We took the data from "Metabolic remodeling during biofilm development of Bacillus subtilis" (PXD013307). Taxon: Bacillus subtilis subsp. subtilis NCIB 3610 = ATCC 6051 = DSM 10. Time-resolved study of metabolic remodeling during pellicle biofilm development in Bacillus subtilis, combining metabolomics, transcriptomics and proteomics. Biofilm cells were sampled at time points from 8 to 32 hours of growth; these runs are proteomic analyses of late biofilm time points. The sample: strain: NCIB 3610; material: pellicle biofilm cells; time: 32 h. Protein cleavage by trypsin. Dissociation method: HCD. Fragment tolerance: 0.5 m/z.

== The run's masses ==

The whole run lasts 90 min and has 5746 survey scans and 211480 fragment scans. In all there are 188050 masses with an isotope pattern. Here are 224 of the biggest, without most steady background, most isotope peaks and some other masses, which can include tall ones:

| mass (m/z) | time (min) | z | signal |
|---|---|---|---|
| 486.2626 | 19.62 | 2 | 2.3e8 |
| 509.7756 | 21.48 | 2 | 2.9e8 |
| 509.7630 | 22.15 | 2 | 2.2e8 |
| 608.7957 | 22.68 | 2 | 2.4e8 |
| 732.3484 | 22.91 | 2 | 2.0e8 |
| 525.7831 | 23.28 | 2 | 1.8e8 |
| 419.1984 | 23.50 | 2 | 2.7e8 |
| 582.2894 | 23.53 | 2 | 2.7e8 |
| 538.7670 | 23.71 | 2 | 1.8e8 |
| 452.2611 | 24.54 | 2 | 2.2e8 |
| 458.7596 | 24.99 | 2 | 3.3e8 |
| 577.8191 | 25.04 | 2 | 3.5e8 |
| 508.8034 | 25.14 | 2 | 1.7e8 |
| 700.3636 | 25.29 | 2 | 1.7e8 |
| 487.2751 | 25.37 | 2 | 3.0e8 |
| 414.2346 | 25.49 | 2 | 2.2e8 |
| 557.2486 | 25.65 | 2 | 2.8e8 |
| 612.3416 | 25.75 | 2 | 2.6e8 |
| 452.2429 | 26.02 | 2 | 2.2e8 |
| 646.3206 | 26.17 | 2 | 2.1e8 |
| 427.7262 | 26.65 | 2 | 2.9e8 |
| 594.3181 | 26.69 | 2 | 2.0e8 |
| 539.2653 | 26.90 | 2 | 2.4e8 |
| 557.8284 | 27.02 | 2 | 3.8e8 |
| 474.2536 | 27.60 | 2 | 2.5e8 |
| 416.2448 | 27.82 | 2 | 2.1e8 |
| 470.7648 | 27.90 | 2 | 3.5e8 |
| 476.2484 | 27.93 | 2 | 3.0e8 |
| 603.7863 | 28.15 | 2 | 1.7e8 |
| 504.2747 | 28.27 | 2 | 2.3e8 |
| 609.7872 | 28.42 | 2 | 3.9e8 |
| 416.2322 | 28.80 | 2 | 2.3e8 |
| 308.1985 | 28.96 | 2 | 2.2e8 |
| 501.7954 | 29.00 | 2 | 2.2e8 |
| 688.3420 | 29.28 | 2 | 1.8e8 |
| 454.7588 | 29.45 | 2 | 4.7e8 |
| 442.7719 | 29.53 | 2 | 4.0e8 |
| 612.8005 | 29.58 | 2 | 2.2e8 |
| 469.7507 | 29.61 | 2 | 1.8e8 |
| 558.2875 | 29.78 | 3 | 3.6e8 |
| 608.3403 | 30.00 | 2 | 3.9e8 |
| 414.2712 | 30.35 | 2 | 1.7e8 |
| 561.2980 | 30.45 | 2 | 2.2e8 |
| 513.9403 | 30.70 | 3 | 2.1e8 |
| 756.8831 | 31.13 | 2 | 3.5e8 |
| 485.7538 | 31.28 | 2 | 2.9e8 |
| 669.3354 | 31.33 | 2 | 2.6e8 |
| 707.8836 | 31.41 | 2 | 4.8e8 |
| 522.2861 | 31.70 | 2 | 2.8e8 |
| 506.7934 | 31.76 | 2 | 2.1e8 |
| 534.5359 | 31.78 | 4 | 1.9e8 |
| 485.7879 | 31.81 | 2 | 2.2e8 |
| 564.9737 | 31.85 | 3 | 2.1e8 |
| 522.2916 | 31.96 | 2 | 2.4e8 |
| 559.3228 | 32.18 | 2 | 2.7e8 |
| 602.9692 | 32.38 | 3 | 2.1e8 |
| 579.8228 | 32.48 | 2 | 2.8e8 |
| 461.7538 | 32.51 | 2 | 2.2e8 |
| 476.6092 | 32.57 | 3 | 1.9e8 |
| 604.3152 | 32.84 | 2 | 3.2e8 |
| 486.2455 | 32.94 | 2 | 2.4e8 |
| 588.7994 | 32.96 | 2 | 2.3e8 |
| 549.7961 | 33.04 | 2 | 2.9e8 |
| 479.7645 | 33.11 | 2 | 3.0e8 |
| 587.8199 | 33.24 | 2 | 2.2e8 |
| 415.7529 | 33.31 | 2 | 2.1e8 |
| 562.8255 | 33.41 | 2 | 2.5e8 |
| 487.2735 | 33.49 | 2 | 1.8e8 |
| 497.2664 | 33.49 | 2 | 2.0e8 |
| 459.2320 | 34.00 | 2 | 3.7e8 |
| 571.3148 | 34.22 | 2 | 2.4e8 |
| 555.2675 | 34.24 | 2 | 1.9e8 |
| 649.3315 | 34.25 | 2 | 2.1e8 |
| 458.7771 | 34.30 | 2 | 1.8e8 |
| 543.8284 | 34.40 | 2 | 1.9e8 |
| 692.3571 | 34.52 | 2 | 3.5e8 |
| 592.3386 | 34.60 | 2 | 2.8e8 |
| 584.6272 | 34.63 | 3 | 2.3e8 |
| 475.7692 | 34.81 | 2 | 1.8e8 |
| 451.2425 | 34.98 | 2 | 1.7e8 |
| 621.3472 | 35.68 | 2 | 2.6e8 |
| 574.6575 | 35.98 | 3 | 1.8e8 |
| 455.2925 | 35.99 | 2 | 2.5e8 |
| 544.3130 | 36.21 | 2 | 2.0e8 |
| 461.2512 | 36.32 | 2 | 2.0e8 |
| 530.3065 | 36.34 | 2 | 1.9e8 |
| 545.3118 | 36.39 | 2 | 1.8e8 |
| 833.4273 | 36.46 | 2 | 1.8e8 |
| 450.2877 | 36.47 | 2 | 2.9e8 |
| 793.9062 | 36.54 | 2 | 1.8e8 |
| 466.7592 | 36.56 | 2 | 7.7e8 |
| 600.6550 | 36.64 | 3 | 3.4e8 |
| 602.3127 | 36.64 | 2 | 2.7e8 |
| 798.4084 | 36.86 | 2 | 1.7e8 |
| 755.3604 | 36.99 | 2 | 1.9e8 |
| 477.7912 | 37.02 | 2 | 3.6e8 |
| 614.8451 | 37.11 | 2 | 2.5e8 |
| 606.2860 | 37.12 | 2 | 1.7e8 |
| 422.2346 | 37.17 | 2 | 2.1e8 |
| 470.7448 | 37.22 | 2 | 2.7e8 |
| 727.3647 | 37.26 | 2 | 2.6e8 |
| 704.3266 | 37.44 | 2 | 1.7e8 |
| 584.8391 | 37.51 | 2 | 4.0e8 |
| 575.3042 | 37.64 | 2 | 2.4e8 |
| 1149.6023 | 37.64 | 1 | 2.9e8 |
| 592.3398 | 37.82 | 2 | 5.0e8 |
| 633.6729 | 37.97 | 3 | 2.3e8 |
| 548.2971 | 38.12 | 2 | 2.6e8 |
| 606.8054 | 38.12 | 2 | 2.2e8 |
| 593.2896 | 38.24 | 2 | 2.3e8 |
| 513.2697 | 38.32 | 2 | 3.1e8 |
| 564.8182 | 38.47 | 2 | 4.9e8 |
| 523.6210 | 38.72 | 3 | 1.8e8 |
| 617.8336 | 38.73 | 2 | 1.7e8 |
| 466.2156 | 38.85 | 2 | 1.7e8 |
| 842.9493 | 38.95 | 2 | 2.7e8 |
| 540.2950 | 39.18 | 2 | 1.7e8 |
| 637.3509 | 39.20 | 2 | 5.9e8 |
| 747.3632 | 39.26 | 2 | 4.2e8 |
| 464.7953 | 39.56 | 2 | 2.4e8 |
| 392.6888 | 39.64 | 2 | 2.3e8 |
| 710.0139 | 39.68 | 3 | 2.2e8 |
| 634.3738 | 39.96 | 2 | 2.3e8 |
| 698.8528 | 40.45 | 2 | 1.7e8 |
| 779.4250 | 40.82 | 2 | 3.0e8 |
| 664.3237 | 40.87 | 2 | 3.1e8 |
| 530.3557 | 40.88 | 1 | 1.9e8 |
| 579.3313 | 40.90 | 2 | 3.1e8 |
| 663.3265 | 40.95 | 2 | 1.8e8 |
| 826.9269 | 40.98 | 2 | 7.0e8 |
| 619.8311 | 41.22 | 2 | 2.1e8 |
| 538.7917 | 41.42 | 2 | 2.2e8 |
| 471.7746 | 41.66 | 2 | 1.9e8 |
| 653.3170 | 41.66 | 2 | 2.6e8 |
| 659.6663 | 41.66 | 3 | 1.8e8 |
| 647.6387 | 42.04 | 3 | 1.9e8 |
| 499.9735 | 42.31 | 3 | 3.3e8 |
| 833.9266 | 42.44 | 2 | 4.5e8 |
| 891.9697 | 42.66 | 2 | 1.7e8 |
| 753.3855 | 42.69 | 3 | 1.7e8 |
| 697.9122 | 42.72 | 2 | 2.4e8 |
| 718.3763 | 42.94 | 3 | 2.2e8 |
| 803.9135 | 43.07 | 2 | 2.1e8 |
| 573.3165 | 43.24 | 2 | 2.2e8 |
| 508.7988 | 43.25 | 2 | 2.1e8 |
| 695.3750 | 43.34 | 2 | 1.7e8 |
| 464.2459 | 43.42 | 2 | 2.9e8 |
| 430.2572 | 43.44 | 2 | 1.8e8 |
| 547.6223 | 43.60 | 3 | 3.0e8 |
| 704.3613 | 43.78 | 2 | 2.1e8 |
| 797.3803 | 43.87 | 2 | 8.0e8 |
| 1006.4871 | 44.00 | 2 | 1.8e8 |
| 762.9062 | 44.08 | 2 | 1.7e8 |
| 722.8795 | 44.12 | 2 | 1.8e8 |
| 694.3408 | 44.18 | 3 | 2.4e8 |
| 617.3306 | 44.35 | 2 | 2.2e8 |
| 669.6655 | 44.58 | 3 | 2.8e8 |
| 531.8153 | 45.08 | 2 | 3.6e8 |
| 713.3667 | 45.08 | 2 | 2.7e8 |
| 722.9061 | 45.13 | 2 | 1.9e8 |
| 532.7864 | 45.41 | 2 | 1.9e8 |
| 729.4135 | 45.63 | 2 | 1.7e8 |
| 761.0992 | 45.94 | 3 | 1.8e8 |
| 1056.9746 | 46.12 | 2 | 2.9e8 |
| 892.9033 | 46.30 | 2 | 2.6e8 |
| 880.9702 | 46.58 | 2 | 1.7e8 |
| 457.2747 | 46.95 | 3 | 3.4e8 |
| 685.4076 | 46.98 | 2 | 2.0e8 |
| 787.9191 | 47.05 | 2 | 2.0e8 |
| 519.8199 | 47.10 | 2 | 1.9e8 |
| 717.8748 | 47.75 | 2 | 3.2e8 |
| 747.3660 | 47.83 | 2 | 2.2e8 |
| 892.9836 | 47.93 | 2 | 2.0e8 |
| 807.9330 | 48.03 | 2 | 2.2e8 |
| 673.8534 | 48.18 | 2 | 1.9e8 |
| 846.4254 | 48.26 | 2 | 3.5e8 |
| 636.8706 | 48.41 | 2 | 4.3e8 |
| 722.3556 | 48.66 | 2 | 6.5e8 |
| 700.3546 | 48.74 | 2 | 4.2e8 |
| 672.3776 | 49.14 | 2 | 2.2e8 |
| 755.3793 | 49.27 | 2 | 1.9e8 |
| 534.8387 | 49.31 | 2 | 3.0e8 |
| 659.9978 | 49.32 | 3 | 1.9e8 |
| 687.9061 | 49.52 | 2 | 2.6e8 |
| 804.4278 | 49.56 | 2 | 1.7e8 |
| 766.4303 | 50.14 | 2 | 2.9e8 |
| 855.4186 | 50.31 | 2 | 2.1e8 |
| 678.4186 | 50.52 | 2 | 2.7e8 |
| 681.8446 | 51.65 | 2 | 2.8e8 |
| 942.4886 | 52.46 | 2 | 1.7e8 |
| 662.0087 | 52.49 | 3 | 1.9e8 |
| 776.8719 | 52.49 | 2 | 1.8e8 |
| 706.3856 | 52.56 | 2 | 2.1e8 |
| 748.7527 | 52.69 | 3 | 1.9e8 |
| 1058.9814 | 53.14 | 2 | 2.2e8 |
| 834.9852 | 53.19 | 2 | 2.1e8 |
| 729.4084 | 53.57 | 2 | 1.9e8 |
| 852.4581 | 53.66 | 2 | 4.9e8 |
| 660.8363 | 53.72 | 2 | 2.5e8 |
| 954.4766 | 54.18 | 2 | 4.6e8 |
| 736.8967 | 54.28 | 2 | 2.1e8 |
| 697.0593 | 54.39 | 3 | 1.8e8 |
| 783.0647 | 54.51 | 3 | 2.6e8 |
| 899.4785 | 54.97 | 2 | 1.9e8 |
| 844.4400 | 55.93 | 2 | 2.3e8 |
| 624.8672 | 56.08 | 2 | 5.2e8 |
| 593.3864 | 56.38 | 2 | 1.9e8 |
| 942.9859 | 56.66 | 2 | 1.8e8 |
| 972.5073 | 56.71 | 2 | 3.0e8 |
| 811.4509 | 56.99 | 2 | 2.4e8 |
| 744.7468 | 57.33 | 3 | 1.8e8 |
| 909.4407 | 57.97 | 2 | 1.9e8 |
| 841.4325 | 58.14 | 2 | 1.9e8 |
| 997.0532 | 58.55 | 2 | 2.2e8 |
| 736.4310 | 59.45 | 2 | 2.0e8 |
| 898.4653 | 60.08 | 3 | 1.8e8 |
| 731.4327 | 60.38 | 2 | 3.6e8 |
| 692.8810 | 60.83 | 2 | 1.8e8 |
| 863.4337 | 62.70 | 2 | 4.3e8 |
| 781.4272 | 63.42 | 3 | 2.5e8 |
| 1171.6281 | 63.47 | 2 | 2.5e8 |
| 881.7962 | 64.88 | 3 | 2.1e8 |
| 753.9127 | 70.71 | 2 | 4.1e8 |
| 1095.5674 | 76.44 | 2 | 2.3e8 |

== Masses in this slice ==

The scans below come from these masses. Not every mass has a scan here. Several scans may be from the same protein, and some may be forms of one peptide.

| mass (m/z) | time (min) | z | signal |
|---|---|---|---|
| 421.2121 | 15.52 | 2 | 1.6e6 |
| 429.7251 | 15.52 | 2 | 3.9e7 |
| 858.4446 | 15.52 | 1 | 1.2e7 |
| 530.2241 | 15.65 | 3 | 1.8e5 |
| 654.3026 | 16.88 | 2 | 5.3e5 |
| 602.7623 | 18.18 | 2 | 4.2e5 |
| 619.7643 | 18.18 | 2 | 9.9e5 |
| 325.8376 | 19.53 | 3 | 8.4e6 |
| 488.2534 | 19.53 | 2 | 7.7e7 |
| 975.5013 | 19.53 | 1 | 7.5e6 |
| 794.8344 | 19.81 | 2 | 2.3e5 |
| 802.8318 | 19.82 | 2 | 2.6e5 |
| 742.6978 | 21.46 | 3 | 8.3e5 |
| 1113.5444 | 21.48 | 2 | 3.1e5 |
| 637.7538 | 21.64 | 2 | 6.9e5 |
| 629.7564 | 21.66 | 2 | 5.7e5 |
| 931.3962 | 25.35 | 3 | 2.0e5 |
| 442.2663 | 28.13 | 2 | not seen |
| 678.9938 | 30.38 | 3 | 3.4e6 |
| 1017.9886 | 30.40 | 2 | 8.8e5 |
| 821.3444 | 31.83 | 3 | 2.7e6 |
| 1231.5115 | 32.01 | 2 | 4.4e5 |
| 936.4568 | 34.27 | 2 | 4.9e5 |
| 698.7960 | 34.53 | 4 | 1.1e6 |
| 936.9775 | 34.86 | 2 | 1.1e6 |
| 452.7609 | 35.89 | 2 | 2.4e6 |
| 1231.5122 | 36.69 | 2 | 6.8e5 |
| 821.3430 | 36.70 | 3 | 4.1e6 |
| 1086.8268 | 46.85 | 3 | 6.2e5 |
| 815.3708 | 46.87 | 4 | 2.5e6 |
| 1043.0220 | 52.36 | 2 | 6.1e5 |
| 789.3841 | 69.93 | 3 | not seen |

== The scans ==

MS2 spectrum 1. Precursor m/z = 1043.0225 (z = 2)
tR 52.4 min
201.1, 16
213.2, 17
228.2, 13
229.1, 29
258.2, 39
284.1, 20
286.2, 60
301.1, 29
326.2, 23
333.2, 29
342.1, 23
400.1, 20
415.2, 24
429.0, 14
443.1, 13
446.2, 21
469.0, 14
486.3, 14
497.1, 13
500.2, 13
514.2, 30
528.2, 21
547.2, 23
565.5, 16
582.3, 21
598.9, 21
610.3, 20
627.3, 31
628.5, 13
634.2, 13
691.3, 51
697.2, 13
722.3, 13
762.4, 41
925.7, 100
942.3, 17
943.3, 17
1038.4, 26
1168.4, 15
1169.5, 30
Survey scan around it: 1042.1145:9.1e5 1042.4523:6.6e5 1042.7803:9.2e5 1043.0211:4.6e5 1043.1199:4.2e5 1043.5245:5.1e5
Ions assigned: 228.2 y2-H2O, 229.1 y2-NH3, 258.2 a2, 286.2 b2, 333.2 y3, 400.1 b3, 446.2 y4, 486.3 a4, 497.1 b4-NH3, 514.2 b4, 547.2 y5, 610.3 b5-NH3, 627.3 b5, 628.5 b5 13C, 634.2 y6, 691.3 y7, 697.2 b6-NH3, 762.4 y8, 925.7 y9, 1038.4 y10, 1169.5 y11
Potential peptides:
1. VWNNLSSDMIYAGSTLSVK - confident
From: Cell wall-binding protein YocH (yocH, O34669)

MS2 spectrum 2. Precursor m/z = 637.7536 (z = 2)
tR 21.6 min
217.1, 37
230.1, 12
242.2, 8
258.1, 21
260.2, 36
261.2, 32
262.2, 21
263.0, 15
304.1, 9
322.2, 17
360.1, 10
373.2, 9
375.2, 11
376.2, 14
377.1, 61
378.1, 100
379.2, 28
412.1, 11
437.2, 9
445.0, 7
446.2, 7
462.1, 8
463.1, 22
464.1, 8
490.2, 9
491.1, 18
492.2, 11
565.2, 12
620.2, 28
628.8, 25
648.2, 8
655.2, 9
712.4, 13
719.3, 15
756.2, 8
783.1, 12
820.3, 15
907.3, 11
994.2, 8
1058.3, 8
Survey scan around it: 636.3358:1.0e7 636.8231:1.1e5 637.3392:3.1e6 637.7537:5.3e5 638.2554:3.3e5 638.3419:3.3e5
Ions assigned: 217.1 b2, 304.1 b3, 322.2 y2, 373.2 b4-H2O, 437.2 y3, 492.2 b5, 565.2 y4, 628.8 precursor-H2O^2, 712.4 y5, 820.3 b8-H2O, 1058.3 y9
Potential peptides:
1. TDSSTAM(+15.99)QDM(+15.99)R - confident
From: Uncharacterized protein YtxH (ytxH, P40780)

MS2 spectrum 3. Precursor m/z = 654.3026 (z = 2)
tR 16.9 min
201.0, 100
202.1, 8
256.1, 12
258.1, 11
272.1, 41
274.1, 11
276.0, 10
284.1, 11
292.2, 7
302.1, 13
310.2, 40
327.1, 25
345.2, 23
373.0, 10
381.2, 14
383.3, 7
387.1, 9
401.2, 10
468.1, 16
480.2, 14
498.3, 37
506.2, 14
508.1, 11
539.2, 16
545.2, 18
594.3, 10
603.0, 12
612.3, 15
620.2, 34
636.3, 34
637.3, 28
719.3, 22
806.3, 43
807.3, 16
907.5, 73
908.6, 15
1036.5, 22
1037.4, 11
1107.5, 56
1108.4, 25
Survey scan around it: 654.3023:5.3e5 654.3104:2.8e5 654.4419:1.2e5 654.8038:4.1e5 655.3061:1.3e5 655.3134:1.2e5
Ions assigned: 201.0 b2, 258.1 y2-H2O, 272.1 b3, 276.0 y2, 373.0 a4, 383.3 b4-H2O, 387.1 y3-H2O, 401.2 b4, 506.2 y4, 545.2 y10-H2O^2, 620.2 y5, 719.3 y6, 806.3 y7, 807.3 y7 13C, 907.5 y8, 908.6 y8 13C, 1036.5 y9, 1037.4 y9 13C, 1107.5 y10, 1108.4 y10 13C
Potential peptides:
1. AEAETSVNTEEK - confident
From: Cell wall-binding protein YocH (yocH, O34669)

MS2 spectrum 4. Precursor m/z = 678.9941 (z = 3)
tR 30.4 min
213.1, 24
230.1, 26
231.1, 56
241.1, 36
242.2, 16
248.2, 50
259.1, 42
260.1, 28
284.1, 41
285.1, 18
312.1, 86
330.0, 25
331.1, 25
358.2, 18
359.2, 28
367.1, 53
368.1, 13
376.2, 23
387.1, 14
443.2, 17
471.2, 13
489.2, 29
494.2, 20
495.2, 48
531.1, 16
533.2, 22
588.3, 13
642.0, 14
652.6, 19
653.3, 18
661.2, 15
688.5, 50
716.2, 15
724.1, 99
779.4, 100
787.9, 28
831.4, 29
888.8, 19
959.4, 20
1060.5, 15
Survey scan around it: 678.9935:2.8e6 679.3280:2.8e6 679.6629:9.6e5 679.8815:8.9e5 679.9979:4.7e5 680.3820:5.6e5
Ions assigned: 230.1 y2-H2O, 231.1 a2, 241.1 b2-H2O, 248.2 y2, 259.1 b2, 312.1 b3-H2O, 330.0 b3, 358.2 y3-H2O, 359.2 y3-NH3 or y6^2, 376.2 y3, 443.2 b4-H2O, 471.2 y4-H2O, 489.2 y4, 531.1 y9^2, 588.3 y5, 653.3 y11^2, 688.5 y12^2, 716.2 y6, 724.1 y13^2 or b13^2, 787.9 y14^2, 831.4 y7, 888.8 y16^2, 959.4 y8, 1060.5 y9
Potential peptides:
1. EEAMQAADETKDQVLQTK - confident
From: Uncharacterized protein YtxH (ytxH, P40780)

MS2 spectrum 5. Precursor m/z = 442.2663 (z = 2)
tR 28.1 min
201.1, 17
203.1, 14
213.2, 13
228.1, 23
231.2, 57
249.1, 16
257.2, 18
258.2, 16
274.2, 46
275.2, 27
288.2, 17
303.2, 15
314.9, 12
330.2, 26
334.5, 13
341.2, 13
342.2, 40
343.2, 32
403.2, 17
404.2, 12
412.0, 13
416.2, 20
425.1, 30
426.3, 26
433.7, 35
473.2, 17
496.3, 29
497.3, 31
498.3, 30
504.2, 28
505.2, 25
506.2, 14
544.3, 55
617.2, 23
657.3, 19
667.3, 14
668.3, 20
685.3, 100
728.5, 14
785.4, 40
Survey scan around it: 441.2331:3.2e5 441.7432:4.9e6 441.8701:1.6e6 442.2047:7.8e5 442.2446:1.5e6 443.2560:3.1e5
Ions assigned: nothing assigned
Potential peptides: not identified

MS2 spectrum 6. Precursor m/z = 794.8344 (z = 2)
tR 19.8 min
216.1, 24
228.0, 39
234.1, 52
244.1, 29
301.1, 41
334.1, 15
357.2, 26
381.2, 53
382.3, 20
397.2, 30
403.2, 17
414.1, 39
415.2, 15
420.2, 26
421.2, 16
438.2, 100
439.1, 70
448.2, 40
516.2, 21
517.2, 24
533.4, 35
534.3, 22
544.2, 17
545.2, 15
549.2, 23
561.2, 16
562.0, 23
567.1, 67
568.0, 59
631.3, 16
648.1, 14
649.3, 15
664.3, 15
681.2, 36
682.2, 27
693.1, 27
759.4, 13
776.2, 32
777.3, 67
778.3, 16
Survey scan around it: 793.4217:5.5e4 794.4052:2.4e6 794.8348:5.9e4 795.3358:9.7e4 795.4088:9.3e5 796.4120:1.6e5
Ions assigned: 414.1 b4-H2O, 549.2 y4
Potential peptides:
1. SDKTDSSTAM(+15.99)QDMR - tentative
From: Uncharacterized protein YtxH (ytxH, P40780), if the peptide is right

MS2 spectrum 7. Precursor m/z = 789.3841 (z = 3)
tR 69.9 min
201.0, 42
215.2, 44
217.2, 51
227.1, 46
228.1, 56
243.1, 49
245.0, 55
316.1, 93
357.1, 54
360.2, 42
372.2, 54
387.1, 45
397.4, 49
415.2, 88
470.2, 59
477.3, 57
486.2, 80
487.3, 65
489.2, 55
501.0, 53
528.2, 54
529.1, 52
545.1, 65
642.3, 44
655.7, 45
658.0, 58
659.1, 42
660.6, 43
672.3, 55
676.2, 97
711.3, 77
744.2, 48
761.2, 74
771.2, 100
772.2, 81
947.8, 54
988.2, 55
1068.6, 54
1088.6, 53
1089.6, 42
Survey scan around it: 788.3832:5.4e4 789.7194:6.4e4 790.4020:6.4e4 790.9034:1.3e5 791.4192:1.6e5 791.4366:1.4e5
Ions assigned: nothing assigned
Potential peptides: no peptide assigned

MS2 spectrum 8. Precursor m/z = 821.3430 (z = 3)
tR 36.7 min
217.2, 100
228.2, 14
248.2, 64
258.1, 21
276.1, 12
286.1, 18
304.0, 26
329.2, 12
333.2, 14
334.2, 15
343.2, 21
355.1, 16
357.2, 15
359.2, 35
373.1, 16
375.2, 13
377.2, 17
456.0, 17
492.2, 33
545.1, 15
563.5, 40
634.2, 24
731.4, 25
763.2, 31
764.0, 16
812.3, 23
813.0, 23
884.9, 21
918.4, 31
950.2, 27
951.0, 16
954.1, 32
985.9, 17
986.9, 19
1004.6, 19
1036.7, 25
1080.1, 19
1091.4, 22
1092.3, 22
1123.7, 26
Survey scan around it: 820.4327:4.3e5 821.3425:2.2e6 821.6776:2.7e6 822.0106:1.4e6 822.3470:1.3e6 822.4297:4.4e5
Ions assigned: 217.2 b2, 248.2 y2, 276.1 a3, 286.1 b3-H2O, 304.0 b3, 359.2 y3-H2O, 373.1 b4-H2O, 377.2 y3, 492.2 y4 or b5, 545.1 b6-H2O or y5-H2O, 563.5 y5, 634.2 y6 or y16^3, 763.2 y13^2, 884.9 y15^2, 950.2 y16^2 or b17^2, 985.9 y17^2 or b18^2, 1036.7 y18^2, 1080.1 y19^2, 1091.4 y10-H2O, 1123.7 y20^2
Potential peptides:
1. TDSSTAMQDMREEAM(+15.99)QAADETK - leaning
2. TDSSTAMQDM(+15.99)REEAMQAADETK - doubtful
From: Uncharacterized protein YtxH (ytxH, P40780)

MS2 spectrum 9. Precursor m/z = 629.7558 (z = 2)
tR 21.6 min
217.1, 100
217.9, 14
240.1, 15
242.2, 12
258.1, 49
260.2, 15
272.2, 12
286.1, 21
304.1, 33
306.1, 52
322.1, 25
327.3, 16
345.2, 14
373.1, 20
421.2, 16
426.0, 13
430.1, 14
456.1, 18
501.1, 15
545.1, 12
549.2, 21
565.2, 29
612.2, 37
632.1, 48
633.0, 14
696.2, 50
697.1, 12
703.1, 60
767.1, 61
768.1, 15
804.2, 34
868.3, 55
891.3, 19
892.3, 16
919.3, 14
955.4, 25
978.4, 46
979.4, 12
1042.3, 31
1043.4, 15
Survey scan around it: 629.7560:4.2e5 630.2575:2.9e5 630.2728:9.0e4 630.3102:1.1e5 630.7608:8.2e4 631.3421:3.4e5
Relative to scan 2, the neutral mass is about 16.00 Da lighter. Recurring here: scan 2's b2 and b3. Shifted by that mass: scan 2's y2 to 306.1, y3 to 421.2, y4 to 549.2, y5 to 696.2, y9 to 1042.3.
Ions assigned: 217.1 b2, 286.1 b3-H2O, 304.1 b3, 306.1 y2, 373.1 b4-H2O, 421.2 y3, 545.1 b6-H2O, 549.2 y4, 696.2 y5, 697.1 y5 13C, 767.1 y6, 768.1 y6 13C, 868.3 y7, 955.4 y8, 1042.3 y9, 1043.4 y9 13C
Potential peptides:
1. TDSSTAM(+15.99)QDMR - leaning
2. TDSSTAMQDM(+15.99)R - doubtful
From: Uncharacterized protein YtxH (ytxH, P40780)

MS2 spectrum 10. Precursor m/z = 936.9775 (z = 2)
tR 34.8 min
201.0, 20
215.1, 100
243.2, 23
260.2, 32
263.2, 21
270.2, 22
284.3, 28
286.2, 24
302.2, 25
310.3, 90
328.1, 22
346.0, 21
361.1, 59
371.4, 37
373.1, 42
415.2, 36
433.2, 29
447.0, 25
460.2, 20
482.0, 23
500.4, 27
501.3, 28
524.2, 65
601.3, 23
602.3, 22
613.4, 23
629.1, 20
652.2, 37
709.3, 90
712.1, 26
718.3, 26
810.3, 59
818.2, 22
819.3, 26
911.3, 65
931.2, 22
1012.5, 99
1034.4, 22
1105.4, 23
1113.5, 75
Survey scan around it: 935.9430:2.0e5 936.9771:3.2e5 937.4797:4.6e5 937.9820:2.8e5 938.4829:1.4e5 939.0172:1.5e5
Ions assigned: 215.1 b2, 243.2 y2-NH3, 260.2 y2, 328.1 b3, 361.1 y3, 415.2 b4, 524.2 y4, 652.2 y5, 709.3 y6, 810.3 y7, 911.3 y8, 1012.5 y9, 1113.5 y10
Potential peptides:
1. LTISSEETTTTGQYTIK - confident
From: Cell wall-binding protein YocH (yocH, O34669)

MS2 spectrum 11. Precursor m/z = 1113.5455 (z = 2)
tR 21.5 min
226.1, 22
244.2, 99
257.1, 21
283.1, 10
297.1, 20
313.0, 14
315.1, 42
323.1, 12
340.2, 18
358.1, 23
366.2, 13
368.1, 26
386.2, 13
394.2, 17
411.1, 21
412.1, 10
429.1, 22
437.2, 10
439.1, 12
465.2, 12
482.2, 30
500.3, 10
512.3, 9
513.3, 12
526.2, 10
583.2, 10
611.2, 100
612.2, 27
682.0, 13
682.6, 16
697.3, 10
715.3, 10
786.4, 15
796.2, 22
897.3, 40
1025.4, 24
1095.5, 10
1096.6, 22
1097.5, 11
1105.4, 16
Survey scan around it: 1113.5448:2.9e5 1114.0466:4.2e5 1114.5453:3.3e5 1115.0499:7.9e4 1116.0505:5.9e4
Ions assigned: 226.1 y2-H2O, 244.2 y2, 257.1 b3, 297.1 y3-H2O, 315.1 y3, 340.2 b4-H2O, 358.1 b4, 368.1 y4-H2O, 386.2 y4, 411.1 b5-H2O, 429.1 b5, 482.2 b6-H2O, 500.3 b6, 611.2 y6, 612.2 y6 13C, 697.3 b8-H2O, 715.3 b8, 786.4 b9, 796.2 y8, 897.3 y9, 1025.4 y10, 1096.6 y11, 1097.5 y11 13C
Potential peptides:
1. GQATAANTATENAQTNAPQAAPK - confident
From: Cell wall-binding protein YocH (yocH, O34669)

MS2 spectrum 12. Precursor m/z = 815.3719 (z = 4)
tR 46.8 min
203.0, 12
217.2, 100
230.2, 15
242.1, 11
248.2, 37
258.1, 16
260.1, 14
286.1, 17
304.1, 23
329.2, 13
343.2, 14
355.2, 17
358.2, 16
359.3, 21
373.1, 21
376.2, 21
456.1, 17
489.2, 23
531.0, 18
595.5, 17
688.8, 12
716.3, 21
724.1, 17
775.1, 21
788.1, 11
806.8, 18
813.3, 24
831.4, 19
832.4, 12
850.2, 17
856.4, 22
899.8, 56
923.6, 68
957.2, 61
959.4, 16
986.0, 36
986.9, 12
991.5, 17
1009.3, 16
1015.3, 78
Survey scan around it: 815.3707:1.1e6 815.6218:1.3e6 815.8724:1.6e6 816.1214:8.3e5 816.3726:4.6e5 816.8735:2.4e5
Compared with scan 4, the neutral mass is about 1223.50 Da heavier. Recurring here: that scan's y2, y3, y4, y6, y7, y8, y9^2 and y14^2.
Ions assigned: 217.2 b2, 248.2 y2, 304.1 b3, 358.2 y3-H2O, 373.1 b4-H2O, 376.2 y3, 489.2 y4, 531.0 y9^2, 595.5 y10^2, 716.3 y6, 724.1 y13^2, 788.1 y14^2, 813.3 y21^3 or y7-H2O, 831.4 y7, 832.4 y7 13C, 899.8 y23^3, 959.4 y8, 986.0 y26^3, 1015.3 y27^3
Potential peptides:
1. TDSSTAMQDMREEAMQAADETKDQVLQTK - confident
From: Uncharacterized protein YtxH (ytxH, P40780)

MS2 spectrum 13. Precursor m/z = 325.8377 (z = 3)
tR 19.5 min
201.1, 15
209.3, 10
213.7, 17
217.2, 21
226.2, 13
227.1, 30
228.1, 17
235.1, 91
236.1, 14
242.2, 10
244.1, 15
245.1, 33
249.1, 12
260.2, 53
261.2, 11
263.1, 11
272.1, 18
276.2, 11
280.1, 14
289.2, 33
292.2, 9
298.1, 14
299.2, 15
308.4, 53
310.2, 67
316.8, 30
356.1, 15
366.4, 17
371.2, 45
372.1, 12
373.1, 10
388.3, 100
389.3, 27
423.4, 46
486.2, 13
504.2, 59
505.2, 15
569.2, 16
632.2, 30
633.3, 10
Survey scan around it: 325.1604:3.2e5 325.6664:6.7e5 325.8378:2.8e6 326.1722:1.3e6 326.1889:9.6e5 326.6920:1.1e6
Ions assigned: 217.2 a2, 227.1 b2-H2O, 242.2 y2-H2O, 245.1 b2, 260.2 y2, 316.8 y5^2, 366.4 y6^2, 504.2 y4, 505.2 y4 13C, 632.2 y5, 633.3 y5 13C
Potential peptides:
1. EDVKDELK - confident
From: Uncharacterized protein YtxH (ytxH, P40780)

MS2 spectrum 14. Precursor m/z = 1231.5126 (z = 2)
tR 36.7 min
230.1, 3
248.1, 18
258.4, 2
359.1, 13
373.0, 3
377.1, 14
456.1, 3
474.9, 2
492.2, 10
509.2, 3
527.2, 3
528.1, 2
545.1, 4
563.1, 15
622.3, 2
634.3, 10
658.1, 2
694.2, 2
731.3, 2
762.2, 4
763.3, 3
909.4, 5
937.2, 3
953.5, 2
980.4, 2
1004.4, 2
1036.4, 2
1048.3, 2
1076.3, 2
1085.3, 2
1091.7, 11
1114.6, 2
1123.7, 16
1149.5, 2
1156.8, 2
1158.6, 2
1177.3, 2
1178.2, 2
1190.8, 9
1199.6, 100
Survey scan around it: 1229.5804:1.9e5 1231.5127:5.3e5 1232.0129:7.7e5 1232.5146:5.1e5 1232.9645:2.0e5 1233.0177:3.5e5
Ions assigned: 230.1 y2-H2O, 248.1 y2, 359.1 y3-H2O, 373.0 b4-H2O, 377.1 y3, 492.2 b5 or y4, 545.1 b6-H2O, 563.1 y5 or b6, 634.3 y6, 694.2 b7, 762.2 y7, 909.4 y8, 937.2 b9, 980.4 y9, 1114.6 y20-H2O^2, 1123.7 y20^2
Potential peptides:
1. TDSSTAMQDMREEAM(+15.99)QAADETK - fairly confident
From: Uncharacterized protein YtxH (ytxH, P40780)

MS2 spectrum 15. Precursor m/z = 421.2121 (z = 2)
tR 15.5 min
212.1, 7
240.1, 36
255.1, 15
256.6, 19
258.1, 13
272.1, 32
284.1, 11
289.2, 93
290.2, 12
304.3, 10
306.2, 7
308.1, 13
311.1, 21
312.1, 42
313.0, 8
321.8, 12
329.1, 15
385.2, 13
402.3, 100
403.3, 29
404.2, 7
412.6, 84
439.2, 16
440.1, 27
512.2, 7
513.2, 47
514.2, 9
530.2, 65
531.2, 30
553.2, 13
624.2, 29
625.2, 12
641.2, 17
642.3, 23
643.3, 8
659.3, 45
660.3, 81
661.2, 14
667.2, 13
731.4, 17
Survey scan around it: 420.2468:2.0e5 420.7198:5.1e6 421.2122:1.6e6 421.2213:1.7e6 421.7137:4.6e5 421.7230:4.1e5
Ions assigned: 272.1 y2-NH3, 284.1 a3, 289.2 y2, 312.1 b3, 385.2 y3-NH3, 402.3 y3, 403.3 y3 13C, 412.6 precursor-H2O^2, 440.1 b4, 512.2 y4-H2O, 530.2 y4, 531.2 y4 13C, 553.2 b5, 642.3 y5-NH3, 643.3 y5-NH3 13C, 659.3 y5, 667.2 b6
Potential peptides:
1. (-17.03)-QAEQLNR - confident
From: Uncharacterized protein YtxH (ytxH, P40780)

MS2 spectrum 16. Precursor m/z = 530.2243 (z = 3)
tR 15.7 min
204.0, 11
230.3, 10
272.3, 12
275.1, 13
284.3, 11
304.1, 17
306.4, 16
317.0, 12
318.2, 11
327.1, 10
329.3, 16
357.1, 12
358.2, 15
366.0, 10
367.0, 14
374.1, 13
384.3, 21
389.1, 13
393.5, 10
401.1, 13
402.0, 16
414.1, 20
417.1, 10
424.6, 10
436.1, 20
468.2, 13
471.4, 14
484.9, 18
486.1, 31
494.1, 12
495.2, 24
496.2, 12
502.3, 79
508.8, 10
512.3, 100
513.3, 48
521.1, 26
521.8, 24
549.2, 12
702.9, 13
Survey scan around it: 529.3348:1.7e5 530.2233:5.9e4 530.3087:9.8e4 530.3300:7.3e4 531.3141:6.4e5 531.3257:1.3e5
Ions assigned: 521.8 y9^2, 549.2 y4
Potential peptides:
1. SDKTDSSTAM(+15.99)QDMR - fairly confident
From: Uncharacterized protein YtxH (ytxH, P40780)

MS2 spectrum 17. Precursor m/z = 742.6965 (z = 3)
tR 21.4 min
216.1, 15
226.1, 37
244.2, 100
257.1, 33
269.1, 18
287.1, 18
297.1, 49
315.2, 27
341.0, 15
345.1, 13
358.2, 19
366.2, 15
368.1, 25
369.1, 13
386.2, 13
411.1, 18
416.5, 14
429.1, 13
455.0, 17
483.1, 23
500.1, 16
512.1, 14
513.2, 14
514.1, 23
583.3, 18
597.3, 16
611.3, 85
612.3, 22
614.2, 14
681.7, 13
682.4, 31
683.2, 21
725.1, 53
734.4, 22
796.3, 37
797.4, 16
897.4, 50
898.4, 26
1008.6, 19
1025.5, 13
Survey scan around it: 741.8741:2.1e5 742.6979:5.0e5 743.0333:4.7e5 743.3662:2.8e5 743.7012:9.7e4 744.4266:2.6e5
Same neutral mass as scan 11, at another charge and at about the same time. The peaks in common include scan 11's b5, y2, y3, y4, y6, y8, y9 and y10.
Ions assigned: 226.1 y2-H2O, 244.2 y2, 257.1 b3, 297.1 y3-H2O, 315.2 y3, 358.2 b4, 368.1 y4-H2O, 386.2 y4, 411.1 b5-H2O, 429.1 b5, 514.1 y5, 611.3 y6, 612.3 y6 13C, 614.2 b7, 682.4 y7, 796.3 y8, 797.4 y8 13C, 897.4 y9, 898.4 y9 13C, 1008.6 y10-NH3, 1025.5 y10
Potential peptides:
1. GQATAANTATENAQTNAPQAAPK - confident
From: Cell wall-binding protein YocH (yocH, O34669)

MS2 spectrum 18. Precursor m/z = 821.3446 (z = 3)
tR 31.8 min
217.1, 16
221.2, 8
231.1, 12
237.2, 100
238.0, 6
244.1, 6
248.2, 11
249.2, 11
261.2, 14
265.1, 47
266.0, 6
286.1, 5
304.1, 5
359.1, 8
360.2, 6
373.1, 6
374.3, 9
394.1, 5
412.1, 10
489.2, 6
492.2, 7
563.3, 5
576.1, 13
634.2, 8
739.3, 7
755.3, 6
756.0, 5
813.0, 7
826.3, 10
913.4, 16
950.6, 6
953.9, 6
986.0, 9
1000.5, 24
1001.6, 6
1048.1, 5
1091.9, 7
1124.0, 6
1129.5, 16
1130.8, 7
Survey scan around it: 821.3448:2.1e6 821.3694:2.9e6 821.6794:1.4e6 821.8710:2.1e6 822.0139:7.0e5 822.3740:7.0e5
Compared with scan 12, the neutral mass is about 796.45 Da lighter. The peaks in common include that scan's b2, b3 and y2.
Ions assigned: 217.1 b2, 231.1 y2-NH3, 248.2 y2, 286.1 b3-H2O, 304.1 b3, 359.1 y3-H2O, 373.1 b4-H2O, 755.3 y13^2, 813.0 y14^2, 986.0 y17^2 or b18^2
Potential peptides:
1. TDSSTAM(+15.99)QDMREEAMQAADETK - leaning
2. TDSSTAMQDMREEAM(+15.99)QAADETK - doubtful
3. TDSSTAMQDM(+15.99)REEAMQAADETK - doubtful
From: Uncharacterized protein YtxH (ytxH, P40780)

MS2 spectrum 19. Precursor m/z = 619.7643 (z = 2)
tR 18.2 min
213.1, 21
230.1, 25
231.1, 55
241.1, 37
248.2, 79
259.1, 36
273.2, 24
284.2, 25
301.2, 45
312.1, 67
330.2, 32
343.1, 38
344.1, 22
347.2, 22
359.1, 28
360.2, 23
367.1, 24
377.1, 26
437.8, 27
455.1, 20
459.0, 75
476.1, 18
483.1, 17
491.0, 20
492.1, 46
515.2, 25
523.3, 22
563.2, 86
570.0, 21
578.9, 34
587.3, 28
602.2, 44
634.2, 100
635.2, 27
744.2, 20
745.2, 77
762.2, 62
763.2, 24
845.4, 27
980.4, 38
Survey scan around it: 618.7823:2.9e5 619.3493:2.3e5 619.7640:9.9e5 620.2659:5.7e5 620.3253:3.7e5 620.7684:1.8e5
Compared with scan 14, the neutral mass is about 1223.50 Da lighter. Shared peaks include scan 14's y2, y3, y6, y7 and y9.
Ions assigned: 230.1 y2-H2O, 231.1 a2, 241.1 b2-H2O, 248.2 y2, 259.1 b2, 312.1 b3-H2O, 330.2 b3, 359.1 y3-H2O, 377.1 y3, 455.1 y8^2, 459.0 b4-H2O, 491.0 y9^2, 492.1 y4, 563.2 y5, 587.3 b5-H2O, 634.2 y6, 635.2 y6 13C, 744.2 y7-H2O, 762.2 y7, 763.2 y7 13C, 980.4 y9
Potential peptides:
1. EEAM(+15.99)QAADETK - confident
From: Uncharacterized protein YtxH (ytxH, P40780)

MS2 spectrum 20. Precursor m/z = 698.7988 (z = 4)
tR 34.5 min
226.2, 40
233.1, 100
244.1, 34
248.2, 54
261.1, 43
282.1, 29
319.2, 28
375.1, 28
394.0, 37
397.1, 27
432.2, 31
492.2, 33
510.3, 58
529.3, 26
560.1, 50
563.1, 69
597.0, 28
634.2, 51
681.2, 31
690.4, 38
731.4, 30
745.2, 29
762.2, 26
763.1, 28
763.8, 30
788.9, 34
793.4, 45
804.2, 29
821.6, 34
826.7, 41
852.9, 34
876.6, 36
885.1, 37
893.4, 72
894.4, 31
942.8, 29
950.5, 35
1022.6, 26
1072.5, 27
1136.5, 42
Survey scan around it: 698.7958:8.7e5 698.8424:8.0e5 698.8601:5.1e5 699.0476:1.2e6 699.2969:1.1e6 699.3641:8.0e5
Relative to scan 19, the neutral mass is about 1553.65 Da heavier. Recurring here: scan 19's y2, y4, y5 and y7.
Ions assigned: 248.2 y2, 282.1 y5^2, 432.2 b4, 492.2 y4, 529.3 b5-H2O, 563.1 y5, 745.2 y7-NH3, 762.2 y7, 763.8 y13^2, 804.2 b8-H2O, 821.6 y22^3, 885.1 y15^2, 893.4 b9, 894.4 b9 13C, 942.8 b17^2, 950.5 y16^2
Potential peptides:
1. SDKTDSSTAMQDMREEAM(+15.99)QAADETK - leaning
2. SDKTDSSTAMQDM(+15.99)REEAMQAADETK - doubtful
3. SDKTDSSTAM(+15.99)QDMREEAMQAADETK - doubtful
From: Uncharacterized protein YtxH (ytxH, P40780)

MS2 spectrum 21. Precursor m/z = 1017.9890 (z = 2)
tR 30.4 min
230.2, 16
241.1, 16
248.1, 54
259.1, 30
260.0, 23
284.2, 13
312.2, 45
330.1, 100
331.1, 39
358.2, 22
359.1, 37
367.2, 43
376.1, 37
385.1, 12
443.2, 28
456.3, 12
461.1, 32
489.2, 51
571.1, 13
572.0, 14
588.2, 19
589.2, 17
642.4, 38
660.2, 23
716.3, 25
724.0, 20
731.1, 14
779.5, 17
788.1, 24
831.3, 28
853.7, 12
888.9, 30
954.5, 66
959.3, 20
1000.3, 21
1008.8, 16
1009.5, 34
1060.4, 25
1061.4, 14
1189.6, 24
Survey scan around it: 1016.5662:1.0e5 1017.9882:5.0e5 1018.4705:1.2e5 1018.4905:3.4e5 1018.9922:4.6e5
The same neutral mass as scan 4, at another charge and at about the same time. Recurring here: that scan's y3, y4, y5, y6, y7, y9, y14^2 and y16^2.
Ions assigned: 230.2 y2-H2O, 241.1 b2-H2O, 248.1 y2, 259.1 b2, 330.1 b3, 358.2 y3-H2O, 359.1 y3-NH3, 376.1 y3, 443.2 b4-H2O, 461.1 b4, 489.2 y4, 571.1 b5-H2O, 572.0 b5-NH3, 588.2 y5, 589.2 b5, 660.2 b6, 716.3 y6, 724.0 y13^2, 731.1 b7, 788.1 y14^2, 831.3 y7, 853.7 y15^2, 888.9 y16^2, 1008.8 precursor-H2O^2, 1060.4 y9, 1061.4 y9 13C, 1189.6 y10
Potential peptides:
1. EEAMQAADETKDQVLQTK - confident
From: Uncharacterized protein YtxH (ytxH, P40780)

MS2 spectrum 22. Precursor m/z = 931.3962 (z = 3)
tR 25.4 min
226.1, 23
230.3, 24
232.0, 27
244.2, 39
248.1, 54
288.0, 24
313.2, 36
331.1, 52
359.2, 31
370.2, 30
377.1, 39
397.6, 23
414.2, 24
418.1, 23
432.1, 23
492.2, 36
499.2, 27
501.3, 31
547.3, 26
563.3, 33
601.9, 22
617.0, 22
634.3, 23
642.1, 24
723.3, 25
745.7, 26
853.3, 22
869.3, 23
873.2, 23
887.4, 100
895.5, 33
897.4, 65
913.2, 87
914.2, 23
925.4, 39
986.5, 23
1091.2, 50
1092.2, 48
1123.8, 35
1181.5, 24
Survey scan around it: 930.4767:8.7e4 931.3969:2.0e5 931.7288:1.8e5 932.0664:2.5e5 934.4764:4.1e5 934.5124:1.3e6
Ions assigned: 248.1 y2, 331.1 b3, 377.1 y3, 414.2 b4-H2O, 432.1 b4, 492.2 y4, 547.3 b5 or y10^2, 563.3 y5, 634.3 y6 or b6, 642.1 b12^2, 925.4 precursor-H2O^3, 1123.8 y20^2
Potential peptides:
1. SDKTDSSTAM(+15.99)QDMREEAMQAADETK - tentative
2. SDKTDSSTAMQDMREEAM(+15.99)QAADETK - doubtful
3. SDKTDSSTAMQDM(+15.99)REEAMQAADETK - doubtful
From: Uncharacterized protein YtxH (ytxH, P40780)

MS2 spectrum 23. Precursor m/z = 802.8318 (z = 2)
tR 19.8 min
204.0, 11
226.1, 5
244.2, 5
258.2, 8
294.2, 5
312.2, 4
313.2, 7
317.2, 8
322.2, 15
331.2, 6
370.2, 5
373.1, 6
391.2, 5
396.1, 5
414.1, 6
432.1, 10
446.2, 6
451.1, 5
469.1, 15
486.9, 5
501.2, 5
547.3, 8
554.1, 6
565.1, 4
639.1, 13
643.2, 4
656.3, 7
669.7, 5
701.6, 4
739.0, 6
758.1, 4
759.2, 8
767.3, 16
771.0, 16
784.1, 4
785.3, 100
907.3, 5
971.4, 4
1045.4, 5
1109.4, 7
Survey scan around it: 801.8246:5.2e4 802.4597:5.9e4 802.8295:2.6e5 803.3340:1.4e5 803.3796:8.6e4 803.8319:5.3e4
Compared with scan 2, this peptide measures about 330.16 Da heavier. Shared peaks include scan 2's y2 and y4. Moved by the same mass: scan 2's b2 to 547.3 (b5 here).
Ions assigned: 313.2 b3-H2O, 322.2 y2, 331.2 b3, 414.1 b4-H2O, 432.1 b4, 547.3 b5, 565.1 y4, 971.4 y8
Potential peptides:
1. SDKTDSSTAM(+15.99)QDM(+15.99)R - fairly confident
From: Uncharacterized protein YtxH (ytxH, P40780)

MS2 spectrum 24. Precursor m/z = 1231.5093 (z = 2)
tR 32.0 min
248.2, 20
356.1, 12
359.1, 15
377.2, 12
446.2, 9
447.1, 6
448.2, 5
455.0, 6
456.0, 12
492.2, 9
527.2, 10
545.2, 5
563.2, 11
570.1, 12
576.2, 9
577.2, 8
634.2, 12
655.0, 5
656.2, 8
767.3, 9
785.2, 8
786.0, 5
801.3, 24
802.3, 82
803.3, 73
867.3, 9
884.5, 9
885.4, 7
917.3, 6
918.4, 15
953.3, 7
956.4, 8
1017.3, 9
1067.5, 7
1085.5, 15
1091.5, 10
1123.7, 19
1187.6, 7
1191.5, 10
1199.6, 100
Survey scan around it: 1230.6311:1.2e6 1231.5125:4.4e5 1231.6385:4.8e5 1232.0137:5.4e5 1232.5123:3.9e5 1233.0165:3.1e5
The same precursor as scan 14, but 5 min earlier. A modification may sit on another residue here, which would move the fragments between the two sites. The peaks in common include scan 14's y2, y3, y6 and y20^2.
Ions assigned: 248.2 y2, 359.1 y3-H2O, 377.2 y3, 492.2 b5 or y4, 563.2 b6 or y5, 634.2 y6, 785.2 b14^2, 953.3 b9, 1123.7 y20^2
Potential peptides:
1. TDSSTAM(+15.99)QDMREEAMQAADETK - leaning
2. TDSSTAMQDM(+15.99)REEAMQAADETK - doubtful
From: Uncharacterized protein YtxH (ytxH, P40780)

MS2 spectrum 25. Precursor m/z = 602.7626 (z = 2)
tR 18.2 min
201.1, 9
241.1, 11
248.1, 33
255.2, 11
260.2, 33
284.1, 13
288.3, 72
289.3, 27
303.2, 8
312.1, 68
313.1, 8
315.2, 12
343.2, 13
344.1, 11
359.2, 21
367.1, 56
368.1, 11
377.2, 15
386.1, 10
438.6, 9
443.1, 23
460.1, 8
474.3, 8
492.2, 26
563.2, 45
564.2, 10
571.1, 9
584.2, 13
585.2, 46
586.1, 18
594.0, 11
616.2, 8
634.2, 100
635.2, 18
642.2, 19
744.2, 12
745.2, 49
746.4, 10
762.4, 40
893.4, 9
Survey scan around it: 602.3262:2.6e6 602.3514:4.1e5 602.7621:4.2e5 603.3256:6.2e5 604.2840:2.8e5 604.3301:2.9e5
Ions assigned: 241.1 b2, 248.1 y2, 284.1 a3, 312.1 b3, 359.2 y3-H2O, 377.2 y3, 443.1 b4, 492.2 y4, 563.2 y5, 564.2 y5 13C, 571.1 b5, 594.0 precursor-H2O^2, 634.2 y6, 635.2 y6 13C, 642.2 b6, 762.4 y7, 893.4 y8
Potential peptides:
1. EE(-18.01)AMQAADETK - tentative
2. E(-18.01)EAMQAADETK - tentative
From: Uncharacterized protein YtxH (ytxH, P40780)

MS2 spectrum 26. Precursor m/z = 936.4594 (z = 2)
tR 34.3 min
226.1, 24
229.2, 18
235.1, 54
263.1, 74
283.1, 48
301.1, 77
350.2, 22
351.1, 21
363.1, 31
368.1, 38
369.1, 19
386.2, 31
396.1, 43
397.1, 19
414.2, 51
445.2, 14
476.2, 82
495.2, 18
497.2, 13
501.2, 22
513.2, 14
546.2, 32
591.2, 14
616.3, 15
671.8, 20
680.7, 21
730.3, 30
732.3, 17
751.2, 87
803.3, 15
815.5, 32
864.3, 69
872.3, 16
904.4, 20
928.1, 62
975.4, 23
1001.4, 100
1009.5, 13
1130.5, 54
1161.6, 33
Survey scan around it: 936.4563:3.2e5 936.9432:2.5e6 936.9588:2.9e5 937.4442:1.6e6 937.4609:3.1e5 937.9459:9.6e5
Ions assigned: 235.1 a2, 263.1 b2, 445.2 y5, 546.2 y6, 732.3 y8, 803.3 y9, 904.4 y10, 975.4 y11, 1161.6 y13
Potential peptides:
1. VYVEGYGEATAADTGGAIK - fairly confident
From: Cell wall-binding protein YocH (yocH, O34669)

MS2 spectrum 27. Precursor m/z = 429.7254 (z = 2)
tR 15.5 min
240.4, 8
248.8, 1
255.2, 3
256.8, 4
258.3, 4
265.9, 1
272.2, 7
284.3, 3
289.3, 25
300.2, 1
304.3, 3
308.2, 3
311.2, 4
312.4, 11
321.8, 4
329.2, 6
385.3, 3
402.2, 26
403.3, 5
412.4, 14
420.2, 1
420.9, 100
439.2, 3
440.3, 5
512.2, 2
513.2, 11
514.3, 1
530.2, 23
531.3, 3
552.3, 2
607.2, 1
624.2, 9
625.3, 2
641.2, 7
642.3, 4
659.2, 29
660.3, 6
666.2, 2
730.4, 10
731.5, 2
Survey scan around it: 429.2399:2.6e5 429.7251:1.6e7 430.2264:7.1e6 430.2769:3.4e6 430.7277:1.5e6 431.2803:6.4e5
Compared with scan 15, this peptide measures about 17.03 Da heavier. Recurring here: that scan's y2, y3, y4 and y5. Moved by the same mass: that scan's b3 to 329.2.
Ions assigned: 272.2 y2-NH3, 289.3 y2, 311.2 b3-H2O, 329.2 b3, 385.3 y3-NH3, 402.2 y3, 403.3 y3 13C, 420.9 precursor-H2O^2, 439.2 b4-H2O, 513.2 y4-NH3, 514.3 y4-NH3 13C, 530.2 y4, 531.3 y4 13C, 641.2 y5-H2O, 659.2 y5, 660.3 y5 13C, 730.4 y6, 731.5 y6 13C
Potential peptides:
1. QAEQLNR - confident
From: Uncharacterized protein YtxH (ytxH, P40780)

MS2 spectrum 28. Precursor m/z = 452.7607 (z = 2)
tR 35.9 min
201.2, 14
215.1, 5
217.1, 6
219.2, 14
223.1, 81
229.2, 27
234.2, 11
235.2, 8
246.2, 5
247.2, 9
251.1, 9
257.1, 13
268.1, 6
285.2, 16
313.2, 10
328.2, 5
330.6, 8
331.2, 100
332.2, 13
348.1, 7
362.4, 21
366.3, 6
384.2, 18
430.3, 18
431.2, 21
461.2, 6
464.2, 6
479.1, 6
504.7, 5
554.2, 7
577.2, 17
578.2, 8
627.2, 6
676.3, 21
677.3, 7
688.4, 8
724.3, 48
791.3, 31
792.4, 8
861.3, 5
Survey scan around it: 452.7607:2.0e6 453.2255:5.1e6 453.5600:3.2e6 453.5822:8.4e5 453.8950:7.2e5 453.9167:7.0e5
Ions assigned: 201.2 a2, 217.1 y2-NH3, 229.2 b2, 234.2 y2, 313.2 y3-H2O, 328.2 b3, 331.2 y3, 430.3 y4, 577.2 y5, 578.2 y5 13C, 676.3 y6, 677.3 y6 13C, 791.3 y7, 792.4 y7 13C
Potential peptides:
1. IDVFVPSK - confident
From: Cell wall-binding protein YocH (yocH, O34669)

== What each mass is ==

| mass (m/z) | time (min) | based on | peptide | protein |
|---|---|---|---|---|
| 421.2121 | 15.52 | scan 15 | (-17.03)-QAEQLNR | ytxH |
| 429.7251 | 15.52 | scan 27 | QAEQLNR | ytxH |
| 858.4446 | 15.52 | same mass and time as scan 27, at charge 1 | QAEQLNR | ytxH |
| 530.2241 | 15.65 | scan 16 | SDKTDSSTAM(+15.99)QDMR | ytxH |
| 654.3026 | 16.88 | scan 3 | AEAETSVNTEEK | yocH |
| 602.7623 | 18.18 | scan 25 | EE(-18.01)AMQAADETK (site uncertain) | ytxH |
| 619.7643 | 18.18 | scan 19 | EEAM(+15.99)QAADETK | ytxH |
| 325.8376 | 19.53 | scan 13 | EDVKDELK | ytxH |
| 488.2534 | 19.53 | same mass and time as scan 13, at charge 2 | EDVKDELK | ytxH |
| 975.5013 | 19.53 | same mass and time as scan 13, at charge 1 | EDVKDELK | ytxH |
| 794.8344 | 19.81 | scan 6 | SDKTDSSTAM(+15.99)QDMR (uncertain) | ytxH, if the peptide is right |
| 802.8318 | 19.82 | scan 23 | SDKTDSSTAM(+15.99)QDM(+15.99)R | ytxH |
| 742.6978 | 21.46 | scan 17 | GQATAANTATENAQTNAPQAAPK | yocH |
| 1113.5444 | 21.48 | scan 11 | GQATAANTATENAQTNAPQAAPK | yocH |
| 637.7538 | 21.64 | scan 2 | TDSSTAM(+15.99)QDM(+15.99)R | ytxH |
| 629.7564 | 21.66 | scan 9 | TDSSTAM(+15.99)QDMR (site uncertain) | ytxH |
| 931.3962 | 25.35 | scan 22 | SDKTDSSTAM(+15.99)QDMREEAMQAADETK (site uncertain) | ytxH |
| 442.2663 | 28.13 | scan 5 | no label | - |
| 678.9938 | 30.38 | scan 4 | EEAMQAADETKDQVLQTK | ytxH |
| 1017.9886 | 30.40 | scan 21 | EEAMQAADETKDQVLQTK | ytxH |
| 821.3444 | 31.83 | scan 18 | TDSSTAM(+15.99)QDMREEAMQAADETK (site uncertain) | ytxH |
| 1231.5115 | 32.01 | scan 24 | TDSSTAM(+15.99)QDMREEAMQAADETK (site uncertain) | ytxH |
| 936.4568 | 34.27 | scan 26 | VYVEGYGEATAADTGGAIK | yocH |
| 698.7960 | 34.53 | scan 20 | SDKTDSSTAMQDMREEAM(+15.99)QAADETK (site uncertain) | ytxH |
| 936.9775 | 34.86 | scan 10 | LTISSEETTTTGQYTIK | yocH |
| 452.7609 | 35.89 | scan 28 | IDVFVPSK | yocH |
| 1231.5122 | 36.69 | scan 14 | TDSSTAMQDMREEAM(+15.99)QAADETK | ytxH |
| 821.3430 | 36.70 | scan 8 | TDSSTAMQDMREEAM(+15.99)QAADETK (site uncertain) | ytxH |
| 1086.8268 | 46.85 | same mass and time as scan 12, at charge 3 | TDSSTAMQDMREEAMQAADETKDQVLQTK | ytxH |
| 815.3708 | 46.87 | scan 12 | TDSSTAMQDMREEAMQAADETKDQVLQTK | ytxH |
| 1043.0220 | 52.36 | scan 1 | VWNNLSSDMIYAGSTLSVK | yocH |
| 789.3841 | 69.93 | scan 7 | no label | - |

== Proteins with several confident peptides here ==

- Scans 1, 3, 10, 11, 17, 26 and 28: 6 peptides of Cell wall-binding protein YocH (yocH, O34669). These scans cover residues 67-83, 104-145, 169-180, 241-259 and 263-270 of its 287 residues.
- Scans 2, 4, 8, 9, 12, 13, 14, 15, 16, 18, 19, 20, 21, 22, 23, 24, 25 and 27: 9 peptides of Uncharacterized protein YtxH (ytxH, P40780). These scans cover residues 101-140 and 145-151 of its 151 residues. Scan 6 may belong here too.